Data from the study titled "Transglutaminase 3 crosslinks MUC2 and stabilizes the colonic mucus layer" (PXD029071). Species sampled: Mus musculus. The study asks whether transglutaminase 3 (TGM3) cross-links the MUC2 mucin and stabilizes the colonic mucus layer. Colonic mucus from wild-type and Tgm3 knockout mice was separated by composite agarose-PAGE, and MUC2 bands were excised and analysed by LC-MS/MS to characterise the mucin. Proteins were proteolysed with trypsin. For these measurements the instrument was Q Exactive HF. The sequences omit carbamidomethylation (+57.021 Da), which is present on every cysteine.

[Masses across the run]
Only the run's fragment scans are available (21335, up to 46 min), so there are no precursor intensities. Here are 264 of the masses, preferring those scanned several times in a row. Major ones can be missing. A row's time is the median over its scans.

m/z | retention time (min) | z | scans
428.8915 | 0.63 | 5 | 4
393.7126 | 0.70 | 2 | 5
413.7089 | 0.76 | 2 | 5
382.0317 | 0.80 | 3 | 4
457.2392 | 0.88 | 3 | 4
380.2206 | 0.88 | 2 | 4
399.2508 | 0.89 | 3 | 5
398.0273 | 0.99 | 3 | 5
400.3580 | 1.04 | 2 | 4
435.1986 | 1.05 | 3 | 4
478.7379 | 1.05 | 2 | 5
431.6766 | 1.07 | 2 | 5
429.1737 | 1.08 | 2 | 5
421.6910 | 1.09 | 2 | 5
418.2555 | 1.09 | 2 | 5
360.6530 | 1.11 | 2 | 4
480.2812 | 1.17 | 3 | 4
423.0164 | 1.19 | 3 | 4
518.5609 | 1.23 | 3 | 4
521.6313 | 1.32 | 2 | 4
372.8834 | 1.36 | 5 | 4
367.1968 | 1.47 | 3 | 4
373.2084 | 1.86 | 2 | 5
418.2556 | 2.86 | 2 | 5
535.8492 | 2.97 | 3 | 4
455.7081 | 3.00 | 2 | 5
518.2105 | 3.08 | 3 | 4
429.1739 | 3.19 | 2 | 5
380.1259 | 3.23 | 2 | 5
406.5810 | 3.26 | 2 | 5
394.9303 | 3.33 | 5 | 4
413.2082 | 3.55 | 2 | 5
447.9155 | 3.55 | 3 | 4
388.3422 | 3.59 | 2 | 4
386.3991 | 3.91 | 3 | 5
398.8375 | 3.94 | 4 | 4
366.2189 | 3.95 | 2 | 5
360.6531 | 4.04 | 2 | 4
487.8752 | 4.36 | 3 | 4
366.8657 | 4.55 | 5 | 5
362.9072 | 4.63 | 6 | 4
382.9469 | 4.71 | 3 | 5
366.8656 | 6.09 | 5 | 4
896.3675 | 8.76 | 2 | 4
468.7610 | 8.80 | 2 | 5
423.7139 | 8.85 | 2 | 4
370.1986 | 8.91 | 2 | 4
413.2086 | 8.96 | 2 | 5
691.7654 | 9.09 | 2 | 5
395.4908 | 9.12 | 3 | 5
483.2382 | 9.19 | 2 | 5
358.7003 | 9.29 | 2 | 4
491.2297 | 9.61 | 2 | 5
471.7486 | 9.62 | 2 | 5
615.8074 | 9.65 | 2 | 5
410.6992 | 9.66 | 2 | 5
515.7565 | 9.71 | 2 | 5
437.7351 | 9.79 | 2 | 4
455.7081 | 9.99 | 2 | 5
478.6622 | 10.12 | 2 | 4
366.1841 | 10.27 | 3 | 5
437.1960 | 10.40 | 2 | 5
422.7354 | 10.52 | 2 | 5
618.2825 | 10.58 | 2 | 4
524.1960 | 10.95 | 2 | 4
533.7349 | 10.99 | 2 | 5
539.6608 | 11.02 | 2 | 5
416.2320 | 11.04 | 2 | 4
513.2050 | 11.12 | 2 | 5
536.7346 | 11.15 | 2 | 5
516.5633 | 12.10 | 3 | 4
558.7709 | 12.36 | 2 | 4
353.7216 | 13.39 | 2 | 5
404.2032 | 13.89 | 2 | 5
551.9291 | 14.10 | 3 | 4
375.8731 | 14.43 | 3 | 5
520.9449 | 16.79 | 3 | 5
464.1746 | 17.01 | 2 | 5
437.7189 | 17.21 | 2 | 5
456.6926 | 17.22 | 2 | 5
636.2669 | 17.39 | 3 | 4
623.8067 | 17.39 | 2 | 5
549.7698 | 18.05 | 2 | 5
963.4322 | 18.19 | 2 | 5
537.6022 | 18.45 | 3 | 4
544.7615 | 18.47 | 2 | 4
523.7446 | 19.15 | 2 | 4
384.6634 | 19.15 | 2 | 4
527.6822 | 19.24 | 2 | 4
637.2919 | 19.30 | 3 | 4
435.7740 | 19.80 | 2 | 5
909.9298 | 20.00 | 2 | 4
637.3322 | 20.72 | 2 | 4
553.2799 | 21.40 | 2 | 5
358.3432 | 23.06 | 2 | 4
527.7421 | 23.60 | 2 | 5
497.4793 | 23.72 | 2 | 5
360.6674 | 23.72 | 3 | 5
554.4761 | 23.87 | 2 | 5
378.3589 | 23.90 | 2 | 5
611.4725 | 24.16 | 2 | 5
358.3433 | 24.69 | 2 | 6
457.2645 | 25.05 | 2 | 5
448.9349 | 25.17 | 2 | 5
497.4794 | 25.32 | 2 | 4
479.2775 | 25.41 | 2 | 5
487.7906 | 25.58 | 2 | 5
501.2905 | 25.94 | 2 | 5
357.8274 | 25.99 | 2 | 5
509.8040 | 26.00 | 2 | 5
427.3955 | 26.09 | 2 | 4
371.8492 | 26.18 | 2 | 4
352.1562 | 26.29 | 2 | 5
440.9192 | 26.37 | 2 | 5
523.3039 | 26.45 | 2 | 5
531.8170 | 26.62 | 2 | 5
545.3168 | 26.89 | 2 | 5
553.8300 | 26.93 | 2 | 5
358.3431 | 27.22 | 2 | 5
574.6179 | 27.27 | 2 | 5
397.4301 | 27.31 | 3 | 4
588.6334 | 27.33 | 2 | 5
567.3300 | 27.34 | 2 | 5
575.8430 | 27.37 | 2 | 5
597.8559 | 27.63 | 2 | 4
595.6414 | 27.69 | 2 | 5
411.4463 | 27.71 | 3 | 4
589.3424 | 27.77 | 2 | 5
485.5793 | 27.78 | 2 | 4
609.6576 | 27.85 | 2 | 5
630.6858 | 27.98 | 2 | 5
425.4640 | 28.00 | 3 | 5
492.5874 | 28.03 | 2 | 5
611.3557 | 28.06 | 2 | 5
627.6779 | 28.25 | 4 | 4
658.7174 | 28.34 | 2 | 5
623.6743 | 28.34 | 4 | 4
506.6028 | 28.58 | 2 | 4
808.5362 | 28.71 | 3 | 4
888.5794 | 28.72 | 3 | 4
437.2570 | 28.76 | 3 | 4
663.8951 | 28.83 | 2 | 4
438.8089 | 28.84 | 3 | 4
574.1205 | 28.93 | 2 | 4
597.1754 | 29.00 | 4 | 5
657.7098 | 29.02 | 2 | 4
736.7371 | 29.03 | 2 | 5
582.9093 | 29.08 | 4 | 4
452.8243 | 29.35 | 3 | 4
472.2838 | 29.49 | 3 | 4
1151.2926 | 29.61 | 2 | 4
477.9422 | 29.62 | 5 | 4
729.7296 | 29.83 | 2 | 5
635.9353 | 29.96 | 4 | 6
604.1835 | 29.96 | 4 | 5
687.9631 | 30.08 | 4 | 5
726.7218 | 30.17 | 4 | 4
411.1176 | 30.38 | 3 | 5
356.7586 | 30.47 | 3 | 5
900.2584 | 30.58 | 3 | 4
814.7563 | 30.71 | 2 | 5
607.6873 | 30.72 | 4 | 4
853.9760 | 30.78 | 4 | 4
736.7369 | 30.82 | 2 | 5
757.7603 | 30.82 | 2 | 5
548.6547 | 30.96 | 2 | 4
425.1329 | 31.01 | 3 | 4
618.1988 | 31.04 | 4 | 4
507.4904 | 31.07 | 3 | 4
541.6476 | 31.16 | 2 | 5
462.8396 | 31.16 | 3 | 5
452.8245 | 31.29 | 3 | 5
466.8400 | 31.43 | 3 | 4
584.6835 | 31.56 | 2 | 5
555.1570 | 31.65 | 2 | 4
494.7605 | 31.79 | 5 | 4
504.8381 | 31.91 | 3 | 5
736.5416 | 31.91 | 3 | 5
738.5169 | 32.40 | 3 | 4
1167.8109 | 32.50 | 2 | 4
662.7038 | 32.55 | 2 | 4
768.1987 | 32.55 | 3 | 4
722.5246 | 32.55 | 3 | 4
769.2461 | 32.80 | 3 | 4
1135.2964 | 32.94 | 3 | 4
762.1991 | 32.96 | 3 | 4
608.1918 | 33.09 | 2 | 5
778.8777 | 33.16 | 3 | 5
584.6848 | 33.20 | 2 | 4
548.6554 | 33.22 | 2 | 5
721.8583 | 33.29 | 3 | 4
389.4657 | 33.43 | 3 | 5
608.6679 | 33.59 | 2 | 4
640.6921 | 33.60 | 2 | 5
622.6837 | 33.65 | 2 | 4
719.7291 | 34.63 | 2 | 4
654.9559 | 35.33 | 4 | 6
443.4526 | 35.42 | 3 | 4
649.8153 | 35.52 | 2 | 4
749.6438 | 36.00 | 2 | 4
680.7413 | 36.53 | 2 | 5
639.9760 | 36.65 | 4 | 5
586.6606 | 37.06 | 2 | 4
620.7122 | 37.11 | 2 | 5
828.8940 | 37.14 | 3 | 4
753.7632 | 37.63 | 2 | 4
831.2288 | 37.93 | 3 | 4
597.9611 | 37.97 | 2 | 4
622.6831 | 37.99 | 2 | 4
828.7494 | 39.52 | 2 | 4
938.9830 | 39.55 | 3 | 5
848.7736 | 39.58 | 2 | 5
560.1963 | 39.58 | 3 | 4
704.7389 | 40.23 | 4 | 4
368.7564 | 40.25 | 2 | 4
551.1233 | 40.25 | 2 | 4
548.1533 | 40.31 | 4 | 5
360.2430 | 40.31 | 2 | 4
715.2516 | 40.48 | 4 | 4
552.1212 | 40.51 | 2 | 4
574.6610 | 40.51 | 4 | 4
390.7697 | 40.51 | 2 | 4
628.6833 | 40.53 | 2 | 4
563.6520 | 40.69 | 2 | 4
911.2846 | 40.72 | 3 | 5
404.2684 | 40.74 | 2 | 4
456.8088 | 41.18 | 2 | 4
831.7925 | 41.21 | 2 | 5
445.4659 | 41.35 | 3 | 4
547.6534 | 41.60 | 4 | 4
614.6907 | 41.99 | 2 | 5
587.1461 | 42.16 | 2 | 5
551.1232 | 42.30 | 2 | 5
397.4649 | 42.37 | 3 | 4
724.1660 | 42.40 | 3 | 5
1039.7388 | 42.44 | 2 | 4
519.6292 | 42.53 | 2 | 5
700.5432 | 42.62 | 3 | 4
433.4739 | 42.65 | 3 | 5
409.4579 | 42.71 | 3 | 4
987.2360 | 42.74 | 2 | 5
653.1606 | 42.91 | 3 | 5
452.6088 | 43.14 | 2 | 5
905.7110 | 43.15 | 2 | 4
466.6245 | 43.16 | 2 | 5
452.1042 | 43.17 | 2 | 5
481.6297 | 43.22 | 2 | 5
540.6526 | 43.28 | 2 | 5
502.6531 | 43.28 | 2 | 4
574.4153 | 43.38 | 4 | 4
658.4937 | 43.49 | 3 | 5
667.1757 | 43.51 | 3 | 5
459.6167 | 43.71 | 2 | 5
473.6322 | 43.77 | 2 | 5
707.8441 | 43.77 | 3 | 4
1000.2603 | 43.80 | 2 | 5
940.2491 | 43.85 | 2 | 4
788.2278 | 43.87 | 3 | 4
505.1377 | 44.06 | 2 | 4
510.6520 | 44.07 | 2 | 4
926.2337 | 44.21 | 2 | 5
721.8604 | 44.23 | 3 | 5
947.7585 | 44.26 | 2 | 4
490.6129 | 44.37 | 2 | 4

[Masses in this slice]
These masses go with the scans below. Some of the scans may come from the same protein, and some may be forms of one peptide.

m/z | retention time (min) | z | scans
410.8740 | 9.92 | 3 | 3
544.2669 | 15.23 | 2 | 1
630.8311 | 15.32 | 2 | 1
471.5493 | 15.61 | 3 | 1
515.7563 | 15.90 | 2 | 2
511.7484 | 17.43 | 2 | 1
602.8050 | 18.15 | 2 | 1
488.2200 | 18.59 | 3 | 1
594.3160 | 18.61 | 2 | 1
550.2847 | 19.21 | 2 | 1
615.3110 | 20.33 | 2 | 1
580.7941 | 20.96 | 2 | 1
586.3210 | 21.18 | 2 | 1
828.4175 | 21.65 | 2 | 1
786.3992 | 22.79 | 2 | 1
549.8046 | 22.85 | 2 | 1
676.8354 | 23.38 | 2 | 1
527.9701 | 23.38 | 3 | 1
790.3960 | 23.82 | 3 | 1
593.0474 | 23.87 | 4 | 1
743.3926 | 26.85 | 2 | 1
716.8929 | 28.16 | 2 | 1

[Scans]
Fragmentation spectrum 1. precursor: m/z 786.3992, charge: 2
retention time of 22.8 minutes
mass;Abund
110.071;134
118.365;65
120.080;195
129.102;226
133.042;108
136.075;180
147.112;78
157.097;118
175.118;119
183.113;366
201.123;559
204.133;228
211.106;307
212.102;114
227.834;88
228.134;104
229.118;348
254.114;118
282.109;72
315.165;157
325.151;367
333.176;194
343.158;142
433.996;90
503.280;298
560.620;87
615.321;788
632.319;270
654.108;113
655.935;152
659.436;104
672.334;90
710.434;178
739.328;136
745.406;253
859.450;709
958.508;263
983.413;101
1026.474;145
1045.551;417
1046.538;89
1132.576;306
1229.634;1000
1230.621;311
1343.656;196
First choice: EVNPSSVNIEGLEGK
Estimated confidence: 99%
Marked peaks: [(147.112, "y1"), (204.133, "y2"), (333.176, "y3"), (503.280, "y5"), (632.319, "y6"), (745.406, "y7"), (859.450, "y8"), (958.508, "y9"), (1045.551, "y10"), (1132.576, "y11"), (1229.634, "y12"), (615.321, "y12++"), (1343.656, "y13"), (672.334, "y13++"), (229.118, "b2"), (343.158, "b3"), (129.102, "y1-H2O"), (211.106, "b2-H2O"), (325.151, "b3-H2O"), (201.123, "a2"), (315.165, "a3"), (212.102, "internal NP"), (228.134, "internal NI")]

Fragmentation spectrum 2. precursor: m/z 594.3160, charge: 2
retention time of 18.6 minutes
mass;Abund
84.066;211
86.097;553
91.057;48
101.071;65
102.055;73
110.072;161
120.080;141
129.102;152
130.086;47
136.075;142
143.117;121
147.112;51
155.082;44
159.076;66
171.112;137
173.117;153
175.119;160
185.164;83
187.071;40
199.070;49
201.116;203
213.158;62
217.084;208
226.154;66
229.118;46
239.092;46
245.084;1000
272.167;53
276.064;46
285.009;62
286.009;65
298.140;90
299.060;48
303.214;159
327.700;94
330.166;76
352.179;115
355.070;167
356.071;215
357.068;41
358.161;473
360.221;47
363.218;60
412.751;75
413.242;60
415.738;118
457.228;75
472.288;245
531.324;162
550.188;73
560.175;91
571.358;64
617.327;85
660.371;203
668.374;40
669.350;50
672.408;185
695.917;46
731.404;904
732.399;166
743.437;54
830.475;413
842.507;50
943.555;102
First choice: DELVAEVEKR
Estimated confidence: 99%
Marked peaks: [(175.119, "y1"), (303.214, "y2"), (531.324, "y4"), (660.371, "y5"), (731.404, "y6"), (830.475, "y7"), (415.738, "y7++"), (943.555, "y8"), (472.288, "y8++"), (358.161, "b3"), (457.228, "b4"), (217.084, "a2"), (330.166, "a3"), (143.117, "internal VA-CO"), (171.112, "internal VA"), (185.164, "internal LV-CO"), (213.158, "internal LV"), (229.118, "internal EV"), (413.242, "internal ELVA"), (86.097, "immonium L/I"), (102.055, "immonium E")]

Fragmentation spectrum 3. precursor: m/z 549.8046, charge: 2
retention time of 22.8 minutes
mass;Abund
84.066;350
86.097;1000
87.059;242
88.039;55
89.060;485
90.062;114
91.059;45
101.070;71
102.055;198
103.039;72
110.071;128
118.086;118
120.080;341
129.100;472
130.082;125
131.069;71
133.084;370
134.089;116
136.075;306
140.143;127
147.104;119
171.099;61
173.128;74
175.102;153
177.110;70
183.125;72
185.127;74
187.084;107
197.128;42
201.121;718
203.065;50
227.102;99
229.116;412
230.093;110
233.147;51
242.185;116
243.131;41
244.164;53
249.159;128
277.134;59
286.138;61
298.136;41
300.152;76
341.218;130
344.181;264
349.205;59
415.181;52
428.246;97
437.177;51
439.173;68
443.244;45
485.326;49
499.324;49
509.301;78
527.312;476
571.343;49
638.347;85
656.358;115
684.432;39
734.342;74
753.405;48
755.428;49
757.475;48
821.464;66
First choice: VEGEIKVPEV
Estimated confidence: 99%
Marked peaks: [(118.086, "y1"), (344.181, "y3"), (443.244, "y4"), (571.343, "y5"), (684.432, "y6"), (229.116, "b2"), (286.138, "b3"), (415.181, "b4"), (656.358, "b6"), (755.428, "b7"), (638.347, "b6-H2O"), (201.121, "a2"), (300.152, "internal GEI"), (428.246, "internal GEIK"), (86.097, "immonium L/I"), (102.055, "immonium E")]

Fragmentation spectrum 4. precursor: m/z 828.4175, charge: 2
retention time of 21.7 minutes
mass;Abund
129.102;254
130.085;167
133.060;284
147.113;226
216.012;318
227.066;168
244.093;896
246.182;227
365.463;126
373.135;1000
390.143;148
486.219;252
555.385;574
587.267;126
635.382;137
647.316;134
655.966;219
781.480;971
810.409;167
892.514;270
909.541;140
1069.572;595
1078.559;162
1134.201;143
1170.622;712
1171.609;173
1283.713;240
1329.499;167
First choice: DQELTCQPEPLVVK
Estimated confidence: 99%
Marked peaks: [(147.113, "y1"), (246.182, "y2"), (555.385, "y5"), (781.480, "y7"), (909.541, "y8"), (1069.572, "y9"), (1170.622, "y10"), (1283.713, "y11"), (244.093, "b2"), (373.135, "b3"), (486.219, "b4"), (587.267, "b5"), (129.102, "y1-H2O"), (130.085, "y1-NH3"), (892.514, "y8-NH3"), (227.066, "b2-NH3"), (390.143, "internal TCQ")]

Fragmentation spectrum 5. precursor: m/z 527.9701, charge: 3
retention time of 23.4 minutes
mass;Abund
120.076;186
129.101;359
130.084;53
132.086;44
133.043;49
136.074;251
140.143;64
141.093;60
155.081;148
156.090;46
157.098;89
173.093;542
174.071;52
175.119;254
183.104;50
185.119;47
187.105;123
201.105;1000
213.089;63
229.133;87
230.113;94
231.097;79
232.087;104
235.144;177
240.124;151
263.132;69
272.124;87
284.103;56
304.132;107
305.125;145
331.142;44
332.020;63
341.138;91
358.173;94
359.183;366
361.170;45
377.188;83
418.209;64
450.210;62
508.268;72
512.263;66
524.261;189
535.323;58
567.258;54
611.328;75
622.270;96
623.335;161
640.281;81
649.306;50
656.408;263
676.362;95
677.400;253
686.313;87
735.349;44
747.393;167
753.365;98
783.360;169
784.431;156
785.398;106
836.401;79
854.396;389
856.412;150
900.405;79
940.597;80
First choice: DLGNLEGVKPAVLTR
Estimated confidence: 80%
Marked peaks: [(175.119, "y1"), (656.408, "y6"), (940.597, "y9"), (535.323, "y10++"), (677.400, "y13++")]

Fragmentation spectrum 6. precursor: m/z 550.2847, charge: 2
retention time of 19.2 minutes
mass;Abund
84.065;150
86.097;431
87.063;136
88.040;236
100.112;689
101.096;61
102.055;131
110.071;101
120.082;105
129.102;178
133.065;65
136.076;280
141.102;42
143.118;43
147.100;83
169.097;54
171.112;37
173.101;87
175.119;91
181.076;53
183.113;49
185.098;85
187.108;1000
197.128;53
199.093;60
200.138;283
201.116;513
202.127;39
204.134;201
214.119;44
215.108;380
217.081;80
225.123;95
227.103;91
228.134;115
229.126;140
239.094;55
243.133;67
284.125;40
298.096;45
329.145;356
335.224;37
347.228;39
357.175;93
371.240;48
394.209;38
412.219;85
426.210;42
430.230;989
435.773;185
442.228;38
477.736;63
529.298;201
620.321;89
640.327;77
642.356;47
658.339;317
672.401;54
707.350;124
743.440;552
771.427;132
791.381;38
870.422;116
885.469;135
First choice: DVNIEVPEGK
Estimated confidence: 99%
Marked peaks: [(204.134, "y2"), (430.230, "y4"), (529.298, "y5"), (658.339, "y6"), (771.427, "y7"), (885.469, "y8"), (329.145, "b3"), (442.228, "b4"), (129.102, "y1-H2O"), (412.219, "y4-H2O"), (640.327, "y6-H2O"), (88.040, "a1"), (187.108, "a2"), (197.128, "internal VP"), (200.138, "internal NI-CO"), (214.119, "internal VN"), (225.123, "internal IE-H2O"), (227.103, "internal PE"), (228.134, "internal NI"), (243.133, "internal IE"), (284.125, "internal PEG"), (357.175, "internal NIE"), (86.097, "immonium L/I"), (102.055, "immonium E")]

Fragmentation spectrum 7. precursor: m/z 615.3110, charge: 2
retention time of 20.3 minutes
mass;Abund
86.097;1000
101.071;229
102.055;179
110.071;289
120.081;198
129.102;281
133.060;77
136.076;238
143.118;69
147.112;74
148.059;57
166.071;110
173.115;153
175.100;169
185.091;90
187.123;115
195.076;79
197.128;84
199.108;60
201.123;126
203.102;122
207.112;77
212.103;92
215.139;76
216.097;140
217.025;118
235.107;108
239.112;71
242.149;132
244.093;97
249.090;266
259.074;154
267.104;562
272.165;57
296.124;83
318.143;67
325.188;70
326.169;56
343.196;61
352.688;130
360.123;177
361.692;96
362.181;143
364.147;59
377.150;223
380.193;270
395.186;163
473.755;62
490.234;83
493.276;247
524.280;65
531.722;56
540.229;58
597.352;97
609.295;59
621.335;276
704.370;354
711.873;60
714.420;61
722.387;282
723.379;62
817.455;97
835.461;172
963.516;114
First choice: HEIIQTLQM[+15.9949]T
Estimated confidence: 99%
Marked peaks: [(609.295, "y5"), (267.104, "b2"), (380.193, "b3"), (493.276, "b4"), (621.335, "b5"), (722.387, "b6"), (361.692, "b6++"), (835.461, "b7"), (963.516, "b8"), (102.055, "y1-H2O"), (203.102, "y2-CH4SO"), (249.090, "y2-H2O"), (377.150, "y3-H2O"), (490.234, "y4-H2O"), (362.181, "b3-H2O"), (704.370, "b6-H2O"), (352.688, "b6-H2O++"), (817.455, "b7-H2O"), (473.755, "b8-NH3++"), (239.112, "a2"), (197.128, "internal TL-H2O"), (215.139, "internal TL"), (242.149, "internal IQ"), (325.188, "internal IQT-H2O"), (343.196, "internal IQT"), (86.097, "immonium L/I"), (101.071, "immonium Q"), (110.071, "immonium H")]

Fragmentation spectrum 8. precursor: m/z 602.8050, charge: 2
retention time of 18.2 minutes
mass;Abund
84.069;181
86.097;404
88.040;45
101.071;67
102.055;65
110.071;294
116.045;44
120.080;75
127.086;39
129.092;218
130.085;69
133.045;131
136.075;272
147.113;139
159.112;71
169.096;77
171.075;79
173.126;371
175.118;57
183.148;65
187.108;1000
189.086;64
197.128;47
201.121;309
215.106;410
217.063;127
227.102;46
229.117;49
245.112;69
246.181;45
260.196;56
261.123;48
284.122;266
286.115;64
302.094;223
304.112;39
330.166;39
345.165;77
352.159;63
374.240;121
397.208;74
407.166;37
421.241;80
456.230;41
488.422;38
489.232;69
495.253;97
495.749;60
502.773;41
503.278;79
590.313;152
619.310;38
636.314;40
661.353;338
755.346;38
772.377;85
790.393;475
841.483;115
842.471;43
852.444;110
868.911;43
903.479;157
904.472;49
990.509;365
First choice: DVSLEASEGAVK
Estimated confidence: 99%
Marked peaks: [(147.113, "y1"), (246.181, "y2"), (374.240, "y4"), (503.278, "y5"), (590.313, "y6"), (661.353, "y7"), (790.393, "y8"), (903.479, "y9"), (990.509, "y10"), (130.085, "y1-NH3"), (772.377, "y8-H2O"), (284.122, "b3-H2O"), (397.208, "b4-H2O"), (88.040, "a1"), (187.108, "a2"), (330.166, "internal SLE"), (86.097, "immonium L/I"), (102.055, "immonium E")]

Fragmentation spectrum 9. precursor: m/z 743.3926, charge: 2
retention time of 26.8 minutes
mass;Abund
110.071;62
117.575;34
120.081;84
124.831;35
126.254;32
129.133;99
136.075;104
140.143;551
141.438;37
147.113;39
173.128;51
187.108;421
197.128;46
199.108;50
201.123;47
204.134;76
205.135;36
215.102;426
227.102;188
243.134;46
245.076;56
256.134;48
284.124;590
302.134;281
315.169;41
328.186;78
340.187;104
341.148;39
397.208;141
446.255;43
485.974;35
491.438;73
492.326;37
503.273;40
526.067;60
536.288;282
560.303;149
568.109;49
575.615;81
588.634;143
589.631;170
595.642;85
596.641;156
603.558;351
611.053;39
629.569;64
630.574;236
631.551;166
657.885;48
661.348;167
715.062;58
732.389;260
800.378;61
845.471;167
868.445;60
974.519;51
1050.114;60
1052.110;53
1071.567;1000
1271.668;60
First choice: DVSLPEIATGGLEGK
Estimated confidence: 99%
Marked peaks: [(147.113, "y1"), (204.134, "y2"), (446.255, "y4"), (560.303, "y6"), (661.348, "y7"), (732.389, "y8"), (845.471, "y9"), (974.519, "y10"), (1071.567, "y11"), (536.288, "y11++"), (215.102, "b2"), (302.134, "b3"), (315.169, "y3-H2O"), (284.124, "b3-H2O"), (397.208, "b4-H2O"), (187.108, "a2"), (173.128, "internal SL-CO"), (199.108, "internal PE-CO"), (201.123, "internal SL"), (227.102, "internal PE"), (243.134, "internal EI"), (340.187, "internal LPE")]

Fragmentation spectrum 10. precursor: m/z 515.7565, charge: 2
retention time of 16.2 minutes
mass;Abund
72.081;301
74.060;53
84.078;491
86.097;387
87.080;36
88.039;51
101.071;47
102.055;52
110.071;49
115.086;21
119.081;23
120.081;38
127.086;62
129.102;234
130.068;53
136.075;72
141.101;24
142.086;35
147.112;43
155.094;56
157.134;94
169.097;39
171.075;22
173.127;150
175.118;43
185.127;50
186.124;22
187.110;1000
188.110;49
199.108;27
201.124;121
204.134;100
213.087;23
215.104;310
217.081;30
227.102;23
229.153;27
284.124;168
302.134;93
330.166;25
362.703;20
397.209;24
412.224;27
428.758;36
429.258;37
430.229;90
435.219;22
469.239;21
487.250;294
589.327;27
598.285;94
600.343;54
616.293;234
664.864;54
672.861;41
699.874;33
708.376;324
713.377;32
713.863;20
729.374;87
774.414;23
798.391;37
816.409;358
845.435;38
First choice: DVSIEGPEGK
Estimated confidence: 50%
Alternatives: DVSLEGPEGK, 50%
Marked peaks (first sequence): [(147.112, "y1"), (204.134, "y2"), (430.229, "y4"), (487.250, "y5"), (616.293, "y6"), (729.374, "y7"), (816.409, "y8"), (215.104, "b2"), (302.134, "b3"), (129.102, "y1-H2O"), (186.124, "y2-H2O"), (469.239, "y5-H2O"), (598.285, "y6-H2O"), (284.124, "b3-H2O"), (397.209, "b4-H2O"), (88.039, "a1"), (187.110, "a2"), (173.127, "internal SI-CO"), (199.108, "internal PE-CO"), (201.124, "internal SI"), (227.102, "internal PE"), (330.166, "internal SIE"), (72.081, "immonium V"), (86.097, "immonium L/I"), (102.055, "immonium E")]

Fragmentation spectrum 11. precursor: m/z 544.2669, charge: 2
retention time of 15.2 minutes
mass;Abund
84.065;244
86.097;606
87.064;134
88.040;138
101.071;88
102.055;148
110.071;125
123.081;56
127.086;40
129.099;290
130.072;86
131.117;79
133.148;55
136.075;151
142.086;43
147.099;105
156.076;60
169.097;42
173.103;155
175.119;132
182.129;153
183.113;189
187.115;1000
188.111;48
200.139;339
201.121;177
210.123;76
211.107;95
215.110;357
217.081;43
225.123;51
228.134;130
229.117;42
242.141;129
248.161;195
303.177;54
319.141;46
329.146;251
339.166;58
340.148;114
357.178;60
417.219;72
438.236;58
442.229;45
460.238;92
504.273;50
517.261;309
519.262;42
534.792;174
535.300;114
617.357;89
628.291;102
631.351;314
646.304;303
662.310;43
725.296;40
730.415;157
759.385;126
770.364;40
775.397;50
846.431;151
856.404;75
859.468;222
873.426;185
First choice: DVNIEGPDTK
Estimated confidence: 99%
Marked peaks: [(248.161, "y2"), (460.238, "y4"), (517.261, "y5"), (646.304, "y6"), (759.385, "y7"), (873.426, "y8"), (329.146, "b3"), (442.229, "b4"), (628.291, "b6"), (856.404, "y8-NH3"), (88.040, "a1"), (339.166, "internal NIE-H2O"), (357.178, "internal NIE"), (86.097, "immonium L/I"), (102.055, "immonium E")]

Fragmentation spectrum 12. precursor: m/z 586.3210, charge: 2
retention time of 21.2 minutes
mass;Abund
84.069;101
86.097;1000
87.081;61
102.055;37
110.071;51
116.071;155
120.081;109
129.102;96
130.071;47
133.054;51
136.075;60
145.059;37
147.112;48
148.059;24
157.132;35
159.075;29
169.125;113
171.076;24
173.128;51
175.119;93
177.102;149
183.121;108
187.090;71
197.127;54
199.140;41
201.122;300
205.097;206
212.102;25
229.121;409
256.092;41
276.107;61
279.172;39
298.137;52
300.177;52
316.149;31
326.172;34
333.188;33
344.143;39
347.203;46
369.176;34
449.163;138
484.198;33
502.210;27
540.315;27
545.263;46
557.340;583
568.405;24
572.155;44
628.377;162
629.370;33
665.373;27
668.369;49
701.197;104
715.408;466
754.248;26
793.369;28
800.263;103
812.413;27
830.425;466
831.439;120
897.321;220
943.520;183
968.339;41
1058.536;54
First choice: LDIDSAPITAR
Estimated confidence: 99%
Marked peaks: [(175.119, "y1"), (347.203, "y3"), (557.340, "y5"), (279.172, "y5++"), (628.377, "y6"), (715.408, "y7"), (943.520, "y9"), (1058.536, "y10"), (540.315, "y5-NH3"), (201.122, "a2"), (159.075, "internal SA"), (298.137, "internal IDS-H2O"), (316.149, "internal IDS"), (344.143, "internal DID"), (86.097, "immonium L/I")]

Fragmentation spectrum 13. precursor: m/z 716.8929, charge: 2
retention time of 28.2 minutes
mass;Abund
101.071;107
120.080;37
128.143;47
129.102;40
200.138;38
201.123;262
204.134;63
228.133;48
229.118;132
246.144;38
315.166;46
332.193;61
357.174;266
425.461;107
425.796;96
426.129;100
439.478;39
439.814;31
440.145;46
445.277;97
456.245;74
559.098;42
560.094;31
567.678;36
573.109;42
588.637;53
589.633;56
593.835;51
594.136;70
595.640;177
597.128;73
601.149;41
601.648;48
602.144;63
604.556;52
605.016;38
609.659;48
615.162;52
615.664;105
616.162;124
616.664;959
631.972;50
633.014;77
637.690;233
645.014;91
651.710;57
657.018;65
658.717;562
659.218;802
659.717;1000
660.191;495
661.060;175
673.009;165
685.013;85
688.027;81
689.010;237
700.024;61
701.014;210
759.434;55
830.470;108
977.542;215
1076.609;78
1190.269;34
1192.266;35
First choice: DIQVFANTVLQGK
Estimated confidence: 99%
Marked peaks: [(204.134, "y2"), (332.193, "y3"), (445.277, "y4"), (759.434, "y7"), (830.470, "y8"), (977.542, "y9"), (1076.609, "y10"), (229.118, "b2"), (357.174, "b3"), (456.245, "b4"), (129.102, "y1-H2O"), (315.166, "y3-NH3"), (593.835, "y11-H2O++"), (201.123, "a2"), (101.071, "immonium Q"), (120.080, "immonium F")]

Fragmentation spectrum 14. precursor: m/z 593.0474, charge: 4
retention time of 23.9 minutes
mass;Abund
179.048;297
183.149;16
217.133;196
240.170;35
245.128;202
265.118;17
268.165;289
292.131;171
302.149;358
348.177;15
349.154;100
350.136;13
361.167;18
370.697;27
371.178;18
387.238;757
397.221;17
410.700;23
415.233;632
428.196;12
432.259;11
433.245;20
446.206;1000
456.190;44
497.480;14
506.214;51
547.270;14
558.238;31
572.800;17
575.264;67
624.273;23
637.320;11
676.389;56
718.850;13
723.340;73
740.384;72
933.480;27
First choice: DGVTHNVPIYEGYALPHAIM[+15.9949]R
Estimated confidence: 90%
Marked peaks: [(740.384, "y6"), (370.697, "y6++"), (572.800, "y10++"), (637.320, "y11++"), (718.850, "y12++"), (624.273, "b6"), (723.340, "b7"), (410.700, "b8++"), (933.480, "b9"), (245.128, "y4-NH3++"), (676.389, "y6-CH4SO")]

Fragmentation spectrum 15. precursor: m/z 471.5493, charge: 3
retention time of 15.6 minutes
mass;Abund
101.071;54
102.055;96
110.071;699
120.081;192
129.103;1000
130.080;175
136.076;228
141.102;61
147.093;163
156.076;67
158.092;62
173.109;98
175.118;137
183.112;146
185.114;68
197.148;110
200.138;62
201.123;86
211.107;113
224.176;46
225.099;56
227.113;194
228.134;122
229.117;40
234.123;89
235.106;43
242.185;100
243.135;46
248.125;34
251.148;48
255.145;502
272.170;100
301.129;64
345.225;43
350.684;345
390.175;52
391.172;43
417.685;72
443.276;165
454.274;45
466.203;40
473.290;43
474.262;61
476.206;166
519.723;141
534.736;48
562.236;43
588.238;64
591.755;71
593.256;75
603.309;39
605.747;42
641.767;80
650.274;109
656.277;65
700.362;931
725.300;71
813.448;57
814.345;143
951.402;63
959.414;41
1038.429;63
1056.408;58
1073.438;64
First choice: LNFSHGTHEYHA
Estimated confidence: 99%
Marked peaks: [(227.113, "y2"), (390.175, "y3"), (656.277, "y5"), (814.345, "y7"), (951.402, "y8"), (476.206, "y8++"), (1038.429, "y9"), (519.723, "y9++"), (593.256, "y10++"), (650.274, "y11++"), (228.134, "b2"), (641.767, "y11-NH3++"), (211.107, "b2-NH3"), (200.138, "a2"), (102.055, "immonium E"), (110.071, "immonium H"), (120.081, "immonium F"), (136.076, "immonium Y")]

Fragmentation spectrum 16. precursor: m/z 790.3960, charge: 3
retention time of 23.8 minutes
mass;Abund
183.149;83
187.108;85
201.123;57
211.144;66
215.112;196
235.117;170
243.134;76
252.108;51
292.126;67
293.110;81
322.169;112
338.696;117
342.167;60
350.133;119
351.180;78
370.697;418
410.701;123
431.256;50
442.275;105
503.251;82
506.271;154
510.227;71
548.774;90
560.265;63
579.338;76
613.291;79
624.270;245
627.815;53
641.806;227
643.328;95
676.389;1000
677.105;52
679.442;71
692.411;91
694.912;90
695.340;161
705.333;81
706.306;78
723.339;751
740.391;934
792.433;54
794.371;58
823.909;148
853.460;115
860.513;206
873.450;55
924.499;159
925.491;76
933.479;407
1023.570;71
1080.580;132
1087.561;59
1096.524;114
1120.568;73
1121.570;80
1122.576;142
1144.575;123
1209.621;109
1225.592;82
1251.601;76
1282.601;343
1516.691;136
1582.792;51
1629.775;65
The same neutral mass as scan 14, in a different charge state and at about the same time. Shared peaks include that scan's b6, b7, b8++, b9, y6 and y6++.
First choice: DGVTHNVPIYEGYALPHAIM[+15.9949]R
Estimated confidence: 99%
Marked peaks: [(506.271, "y4"), (643.328, "y5"), (322.169, "y5++"), (740.391, "y6"), (370.697, "y6++"), (853.460, "y7"), (924.499, "y8"), (1087.561, "y9"), (1144.575, "y10"), (823.909, "y14++"), (873.450, "y15++"), (510.227, "b5"), (624.270, "b6"), (723.339, "b7"), (410.701, "b8++"), (933.479, "b9"), (1096.524, "b10"), (548.774, "b10++"), (1225.592, "b11"), (613.291, "b11++"), (1282.601, "b12"), (641.806, "b12++"), (1516.691, "b14"), (1629.775, "b15"), (442.275, "y4-CH4SO"), (676.389, "y6-CH4SO"), (338.696, "y6-CH4SO++"), (1023.570, "y9-CH4SO"), (1209.621, "y11-CH4SO"), (705.333, "b7-H2O"), (706.306, "b7-NH3"), (695.340, "a7"), (183.149, "internal PI-CO"), (201.123, "internal VT"), (211.144, "internal PI"), (235.117, "internal PH"), (252.108, "internal HN"), (292.126, "internal GYA"), (293.110, "internal YE"), (350.133, "internal YEG"), (560.265, "internal PIYEG")]

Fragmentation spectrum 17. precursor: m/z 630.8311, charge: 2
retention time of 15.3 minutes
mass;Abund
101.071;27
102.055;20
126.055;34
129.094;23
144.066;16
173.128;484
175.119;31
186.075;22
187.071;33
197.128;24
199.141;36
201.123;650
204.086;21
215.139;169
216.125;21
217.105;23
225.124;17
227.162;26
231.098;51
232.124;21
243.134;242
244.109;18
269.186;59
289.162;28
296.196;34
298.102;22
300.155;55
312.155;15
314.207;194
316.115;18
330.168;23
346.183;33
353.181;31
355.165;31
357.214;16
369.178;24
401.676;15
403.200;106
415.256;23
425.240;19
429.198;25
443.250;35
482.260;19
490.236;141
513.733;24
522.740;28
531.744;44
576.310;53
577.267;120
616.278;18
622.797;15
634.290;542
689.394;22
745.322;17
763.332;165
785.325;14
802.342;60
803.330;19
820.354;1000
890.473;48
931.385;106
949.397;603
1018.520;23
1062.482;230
First choice: EIQSNISTVNR
Estimated confidence: 70%
Marked peaks: [(175.119, "y1"), (289.162, "y2"), (576.310, "y5"), (689.394, "y6"), (890.473, "y8"), (1018.520, "y9"), (243.134, "b2"), (225.124, "b2-H2O"), (353.181, "b3-H2O"), (102.055, "a1"), (215.139, "a2"), (101.071, "immonium Q")]

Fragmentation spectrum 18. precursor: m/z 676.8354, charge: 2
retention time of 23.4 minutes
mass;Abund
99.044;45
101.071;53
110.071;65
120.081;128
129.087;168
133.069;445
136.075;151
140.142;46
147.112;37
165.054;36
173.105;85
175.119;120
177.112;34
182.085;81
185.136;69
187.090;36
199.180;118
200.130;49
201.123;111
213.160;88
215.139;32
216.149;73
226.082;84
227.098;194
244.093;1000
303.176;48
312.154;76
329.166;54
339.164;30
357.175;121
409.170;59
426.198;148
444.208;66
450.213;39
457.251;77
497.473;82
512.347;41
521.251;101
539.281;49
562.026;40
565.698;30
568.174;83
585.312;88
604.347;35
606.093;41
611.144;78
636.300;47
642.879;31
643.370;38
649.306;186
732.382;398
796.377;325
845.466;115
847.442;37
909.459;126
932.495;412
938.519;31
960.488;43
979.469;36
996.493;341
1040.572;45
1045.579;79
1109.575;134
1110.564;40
First choice: DQISLFQAM[+15.9949]QR
Estimated confidence: 99%
Marked peaks: [(175.119, "y1"), (303.176, "y2"), (450.213, "y3"), (521.251, "y4"), (649.306, "y5"), (796.377, "y6"), (909.459, "y7"), (996.493, "y8"), (1109.575, "y9"), (244.093, "b2"), (357.175, "b3"), (444.208, "b4"), (457.251, "y4-CH4SO"), (585.312, "y5-CH4SO"), (732.382, "y6-CH4SO"), (845.466, "y7-CH4SO"), (932.495, "y8-CH4SO"), (979.469, "y8-NH3"), (1045.579, "y9-CH4SO"), (226.082, "b2-H2O"), (339.164, "b3-H2O"), (426.198, "b4-H2O"), (539.281, "b5-H2O"), (201.123, "internal IS"), (101.071, "immonium Q"), (120.081, "immonium F")]

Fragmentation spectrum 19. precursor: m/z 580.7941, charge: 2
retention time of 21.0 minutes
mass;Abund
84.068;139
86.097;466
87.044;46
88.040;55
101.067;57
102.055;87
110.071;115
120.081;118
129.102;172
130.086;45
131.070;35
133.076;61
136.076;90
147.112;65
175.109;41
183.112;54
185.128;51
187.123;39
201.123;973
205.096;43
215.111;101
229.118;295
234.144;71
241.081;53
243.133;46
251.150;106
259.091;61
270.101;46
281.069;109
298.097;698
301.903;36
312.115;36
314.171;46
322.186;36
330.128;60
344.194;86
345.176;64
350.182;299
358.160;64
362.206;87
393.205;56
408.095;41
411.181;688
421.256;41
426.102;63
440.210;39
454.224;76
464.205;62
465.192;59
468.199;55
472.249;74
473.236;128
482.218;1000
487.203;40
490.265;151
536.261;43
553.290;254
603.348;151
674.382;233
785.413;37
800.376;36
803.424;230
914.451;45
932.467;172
First choice: DLEEALQQSK
Estimated confidence: 99%
Marked peaks: [(147.112, "y1"), (234.144, "y2"), (362.206, "y3"), (490.265, "y4"), (603.348, "y5"), (674.382, "y6"), (803.424, "y7"), (932.467, "y8"), (229.118, "b2"), (358.160, "b3"), (487.203, "b4"), (129.102, "y1-H2O"), (130.086, "y1-NH3"), (344.194, "y3-H2O"), (345.176, "y3-NH3"), (472.249, "y4-H2O"), (473.236, "y4-NH3"), (785.413, "y7-H2O"), (914.451, "y8-H2O"), (88.040, "a1"), (201.123, "a2"), (185.128, "internal AL"), (241.081, "internal EE-H2O"), (243.133, "internal LE"), (259.091, "internal EE"), (314.171, "internal EAL"), (330.128, "internal EEA"), (86.097, "immonium L/I"), (102.055, "immonium E")]

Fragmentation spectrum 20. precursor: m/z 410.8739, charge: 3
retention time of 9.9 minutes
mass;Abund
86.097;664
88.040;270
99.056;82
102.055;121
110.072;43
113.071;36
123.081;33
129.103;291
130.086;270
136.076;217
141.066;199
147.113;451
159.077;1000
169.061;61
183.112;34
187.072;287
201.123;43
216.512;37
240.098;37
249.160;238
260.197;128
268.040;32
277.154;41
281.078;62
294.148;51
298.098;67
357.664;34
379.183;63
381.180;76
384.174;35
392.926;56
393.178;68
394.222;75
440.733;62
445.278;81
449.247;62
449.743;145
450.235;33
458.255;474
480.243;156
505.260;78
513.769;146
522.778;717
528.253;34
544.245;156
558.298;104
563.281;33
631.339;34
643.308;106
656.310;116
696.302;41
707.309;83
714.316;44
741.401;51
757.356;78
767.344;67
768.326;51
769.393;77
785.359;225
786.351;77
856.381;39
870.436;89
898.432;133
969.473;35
First choice: DAEQRGENALK
Estimated confidence: 99%
Marked peaks: [(147.113, "y1"), (260.197, "y2"), (445.278, "y4"), (631.339, "y6"), (394.222, "y7++"), (458.255, "y8++"), (522.778, "y9++"), (558.298, "y10++"), (187.072, "b2"), (786.351, "b7"), (129.103, "y1-H2O"), (130.086, "y1-NH3"), (449.247, "y8-H2O++"), (449.743, "y8-NH3++"), (513.769, "y9-H2O++"), (169.061, "b2-H2O"), (298.098, "b3-H2O"), (768.326, "b7-H2O"), (88.040, "a1"), (159.077, "a2"), (86.097, "immonium L/I"), (102.055, "immonium E")]

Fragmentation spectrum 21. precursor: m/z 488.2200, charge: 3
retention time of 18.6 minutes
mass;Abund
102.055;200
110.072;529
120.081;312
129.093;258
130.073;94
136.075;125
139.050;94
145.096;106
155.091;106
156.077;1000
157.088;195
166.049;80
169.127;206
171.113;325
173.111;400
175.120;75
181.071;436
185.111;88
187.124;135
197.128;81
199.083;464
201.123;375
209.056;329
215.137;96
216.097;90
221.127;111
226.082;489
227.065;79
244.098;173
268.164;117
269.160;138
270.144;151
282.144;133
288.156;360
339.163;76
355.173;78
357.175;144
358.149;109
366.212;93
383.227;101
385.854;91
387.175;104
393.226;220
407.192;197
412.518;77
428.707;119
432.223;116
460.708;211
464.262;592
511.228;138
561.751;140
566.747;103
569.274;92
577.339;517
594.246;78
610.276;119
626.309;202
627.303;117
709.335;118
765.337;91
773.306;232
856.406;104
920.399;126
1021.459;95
First choice: ENPTTFM[+15.9949]GHYLH
Estimated confidence: 99%
Marked peaks: [(156.077, "y1"), (269.160, "y2"), (432.223, "y3"), (569.274, "y4"), (626.309, "y5"), (387.175, "y6++"), (920.399, "y7"), (460.708, "y7++"), (1021.459, "y8"), (511.228, "y8++"), (561.751, "y9++"), (610.276, "y10++"), (407.192, "y10+++"), (709.335, "y6-CH4SO"), (355.173, "y6-CH4SO++"), (856.406, "y7-CH4SO"), (428.707, "y7-CH4SO++"), (226.082, "b2-H2O"), (227.065, "b2-NH3"), (102.055, "a1"), (216.097, "a2"), (358.149, "internal GHY"), (110.072, "immonium H"), (120.081, "immonium F"), (136.075, "immonium Y")]

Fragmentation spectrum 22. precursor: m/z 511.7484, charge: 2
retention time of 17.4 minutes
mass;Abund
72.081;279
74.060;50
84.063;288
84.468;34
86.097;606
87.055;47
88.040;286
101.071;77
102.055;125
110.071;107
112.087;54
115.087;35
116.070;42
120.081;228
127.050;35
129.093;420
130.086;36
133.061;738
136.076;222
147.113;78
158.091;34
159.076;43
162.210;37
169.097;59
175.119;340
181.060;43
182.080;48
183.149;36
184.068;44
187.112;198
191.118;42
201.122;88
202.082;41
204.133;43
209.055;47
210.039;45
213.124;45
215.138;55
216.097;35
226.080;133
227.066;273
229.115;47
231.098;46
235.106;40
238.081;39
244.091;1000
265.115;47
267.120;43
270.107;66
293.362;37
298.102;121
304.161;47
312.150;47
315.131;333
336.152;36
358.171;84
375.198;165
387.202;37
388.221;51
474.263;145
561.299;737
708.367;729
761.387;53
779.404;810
First choice: DQAFSVAER
Estimated confidence: 99%
Marked peaks: [(175.119, "y1"), (304.161, "y2"), (375.198, "y3"), (474.263, "y4"), (561.299, "y5"), (708.367, "y6"), (779.404, "y7"), (244.091, "b2"), (315.131, "b3"), (158.091, "y1-NH3"), (358.171, "y3-NH3"), (761.387, "y7-H2O"), (226.080, "b2-H2O"), (227.066, "b2-NH3"), (298.102, "b3-NH3"), (88.040, "a1"), (216.097, "a2"), (235.106, "internal FS"), (72.081, "immonium V"), (101.071, "immonium Q"), (102.055, "immonium E"), (112.087, "immonium R-NH3"), (120.081, "immonium F")]

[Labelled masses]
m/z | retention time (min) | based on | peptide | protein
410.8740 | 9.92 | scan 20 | DAEQRGENALK | KRT1 of Homo sapiens (or a close relative), a contaminant
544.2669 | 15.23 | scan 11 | DVNIEGPDTK | Ahnak
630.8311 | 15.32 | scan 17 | EIQSNISTVNR (uncertain) | Iqgap2, if the peptide is right
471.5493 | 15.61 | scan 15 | LNFSHGTHEYHA | Pkm
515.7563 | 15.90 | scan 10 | DVSIEGPEGK (I or L uncertain) | Ahnak
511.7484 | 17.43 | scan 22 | DQAFSVAER | Plec
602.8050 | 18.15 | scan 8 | DVSLEASEGAVK | Ahnak
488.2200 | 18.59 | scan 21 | ENPTTFM[+15.9949]GHYLH | Alb
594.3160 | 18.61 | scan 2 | DELVAEVEKR | Cltc
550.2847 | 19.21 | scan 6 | DVNIEVPEGK | Ahnak
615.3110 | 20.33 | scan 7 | HEIIQTLQM[+15.9949]T | Selenbp1 (or a close relative)
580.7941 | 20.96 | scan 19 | DLEEALQQSK | -
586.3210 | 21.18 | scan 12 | LDIDSAPITAR | Pkm
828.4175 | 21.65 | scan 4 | DQELTCQPEPLVVK | Selenbp1 (or a close relative)
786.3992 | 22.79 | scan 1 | EVNPSSVNIEGLEGK | Ahnak
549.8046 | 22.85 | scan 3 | VEGEIKVPEV | Ahnak
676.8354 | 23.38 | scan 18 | DQISLFQAM[+15.9949]QR | Eppk1
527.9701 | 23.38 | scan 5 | DLGNLEGVKPAVLTR (uncertain) | Slc4a1, if the peptide is right
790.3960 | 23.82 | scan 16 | DGVTHNVPIYEGYALPHAIM[+15.9949]R | Acta1 (or a close relative)
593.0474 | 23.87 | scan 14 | DGVTHNVPIYEGYALPHAIM[+15.9949]R | Acta1 (or a close relative)
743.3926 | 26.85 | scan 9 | DVSLPEIATGGLEGK | Ahnak
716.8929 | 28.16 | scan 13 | DIQVFANTVLQGK | Sval1

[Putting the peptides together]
- Scans 1, 3, 6, 8, 9, 10 and 11: 7 peptides of AHNAK nucleoprotein (Ahnak, E9Q616). These scans cover residues 361-375, 474-488, 1167-1176, 1545-1554, 2590-2599, 4210-4219 and 5171-5182 of its 5656 residues.
- Scans 4 and 7: 2 peptides of Methanethiol oxidase (Selenbp1, P17563). These scans cover residues 236-245 and 366-379 of its 472 residues. Each could also come from a close relative.
- Scans 12 and 15: 2 peptides of Pyruvate kinase PKM (Pkm, P52480). These scans cover residues 33-43 and 74-85 of its 531 residues.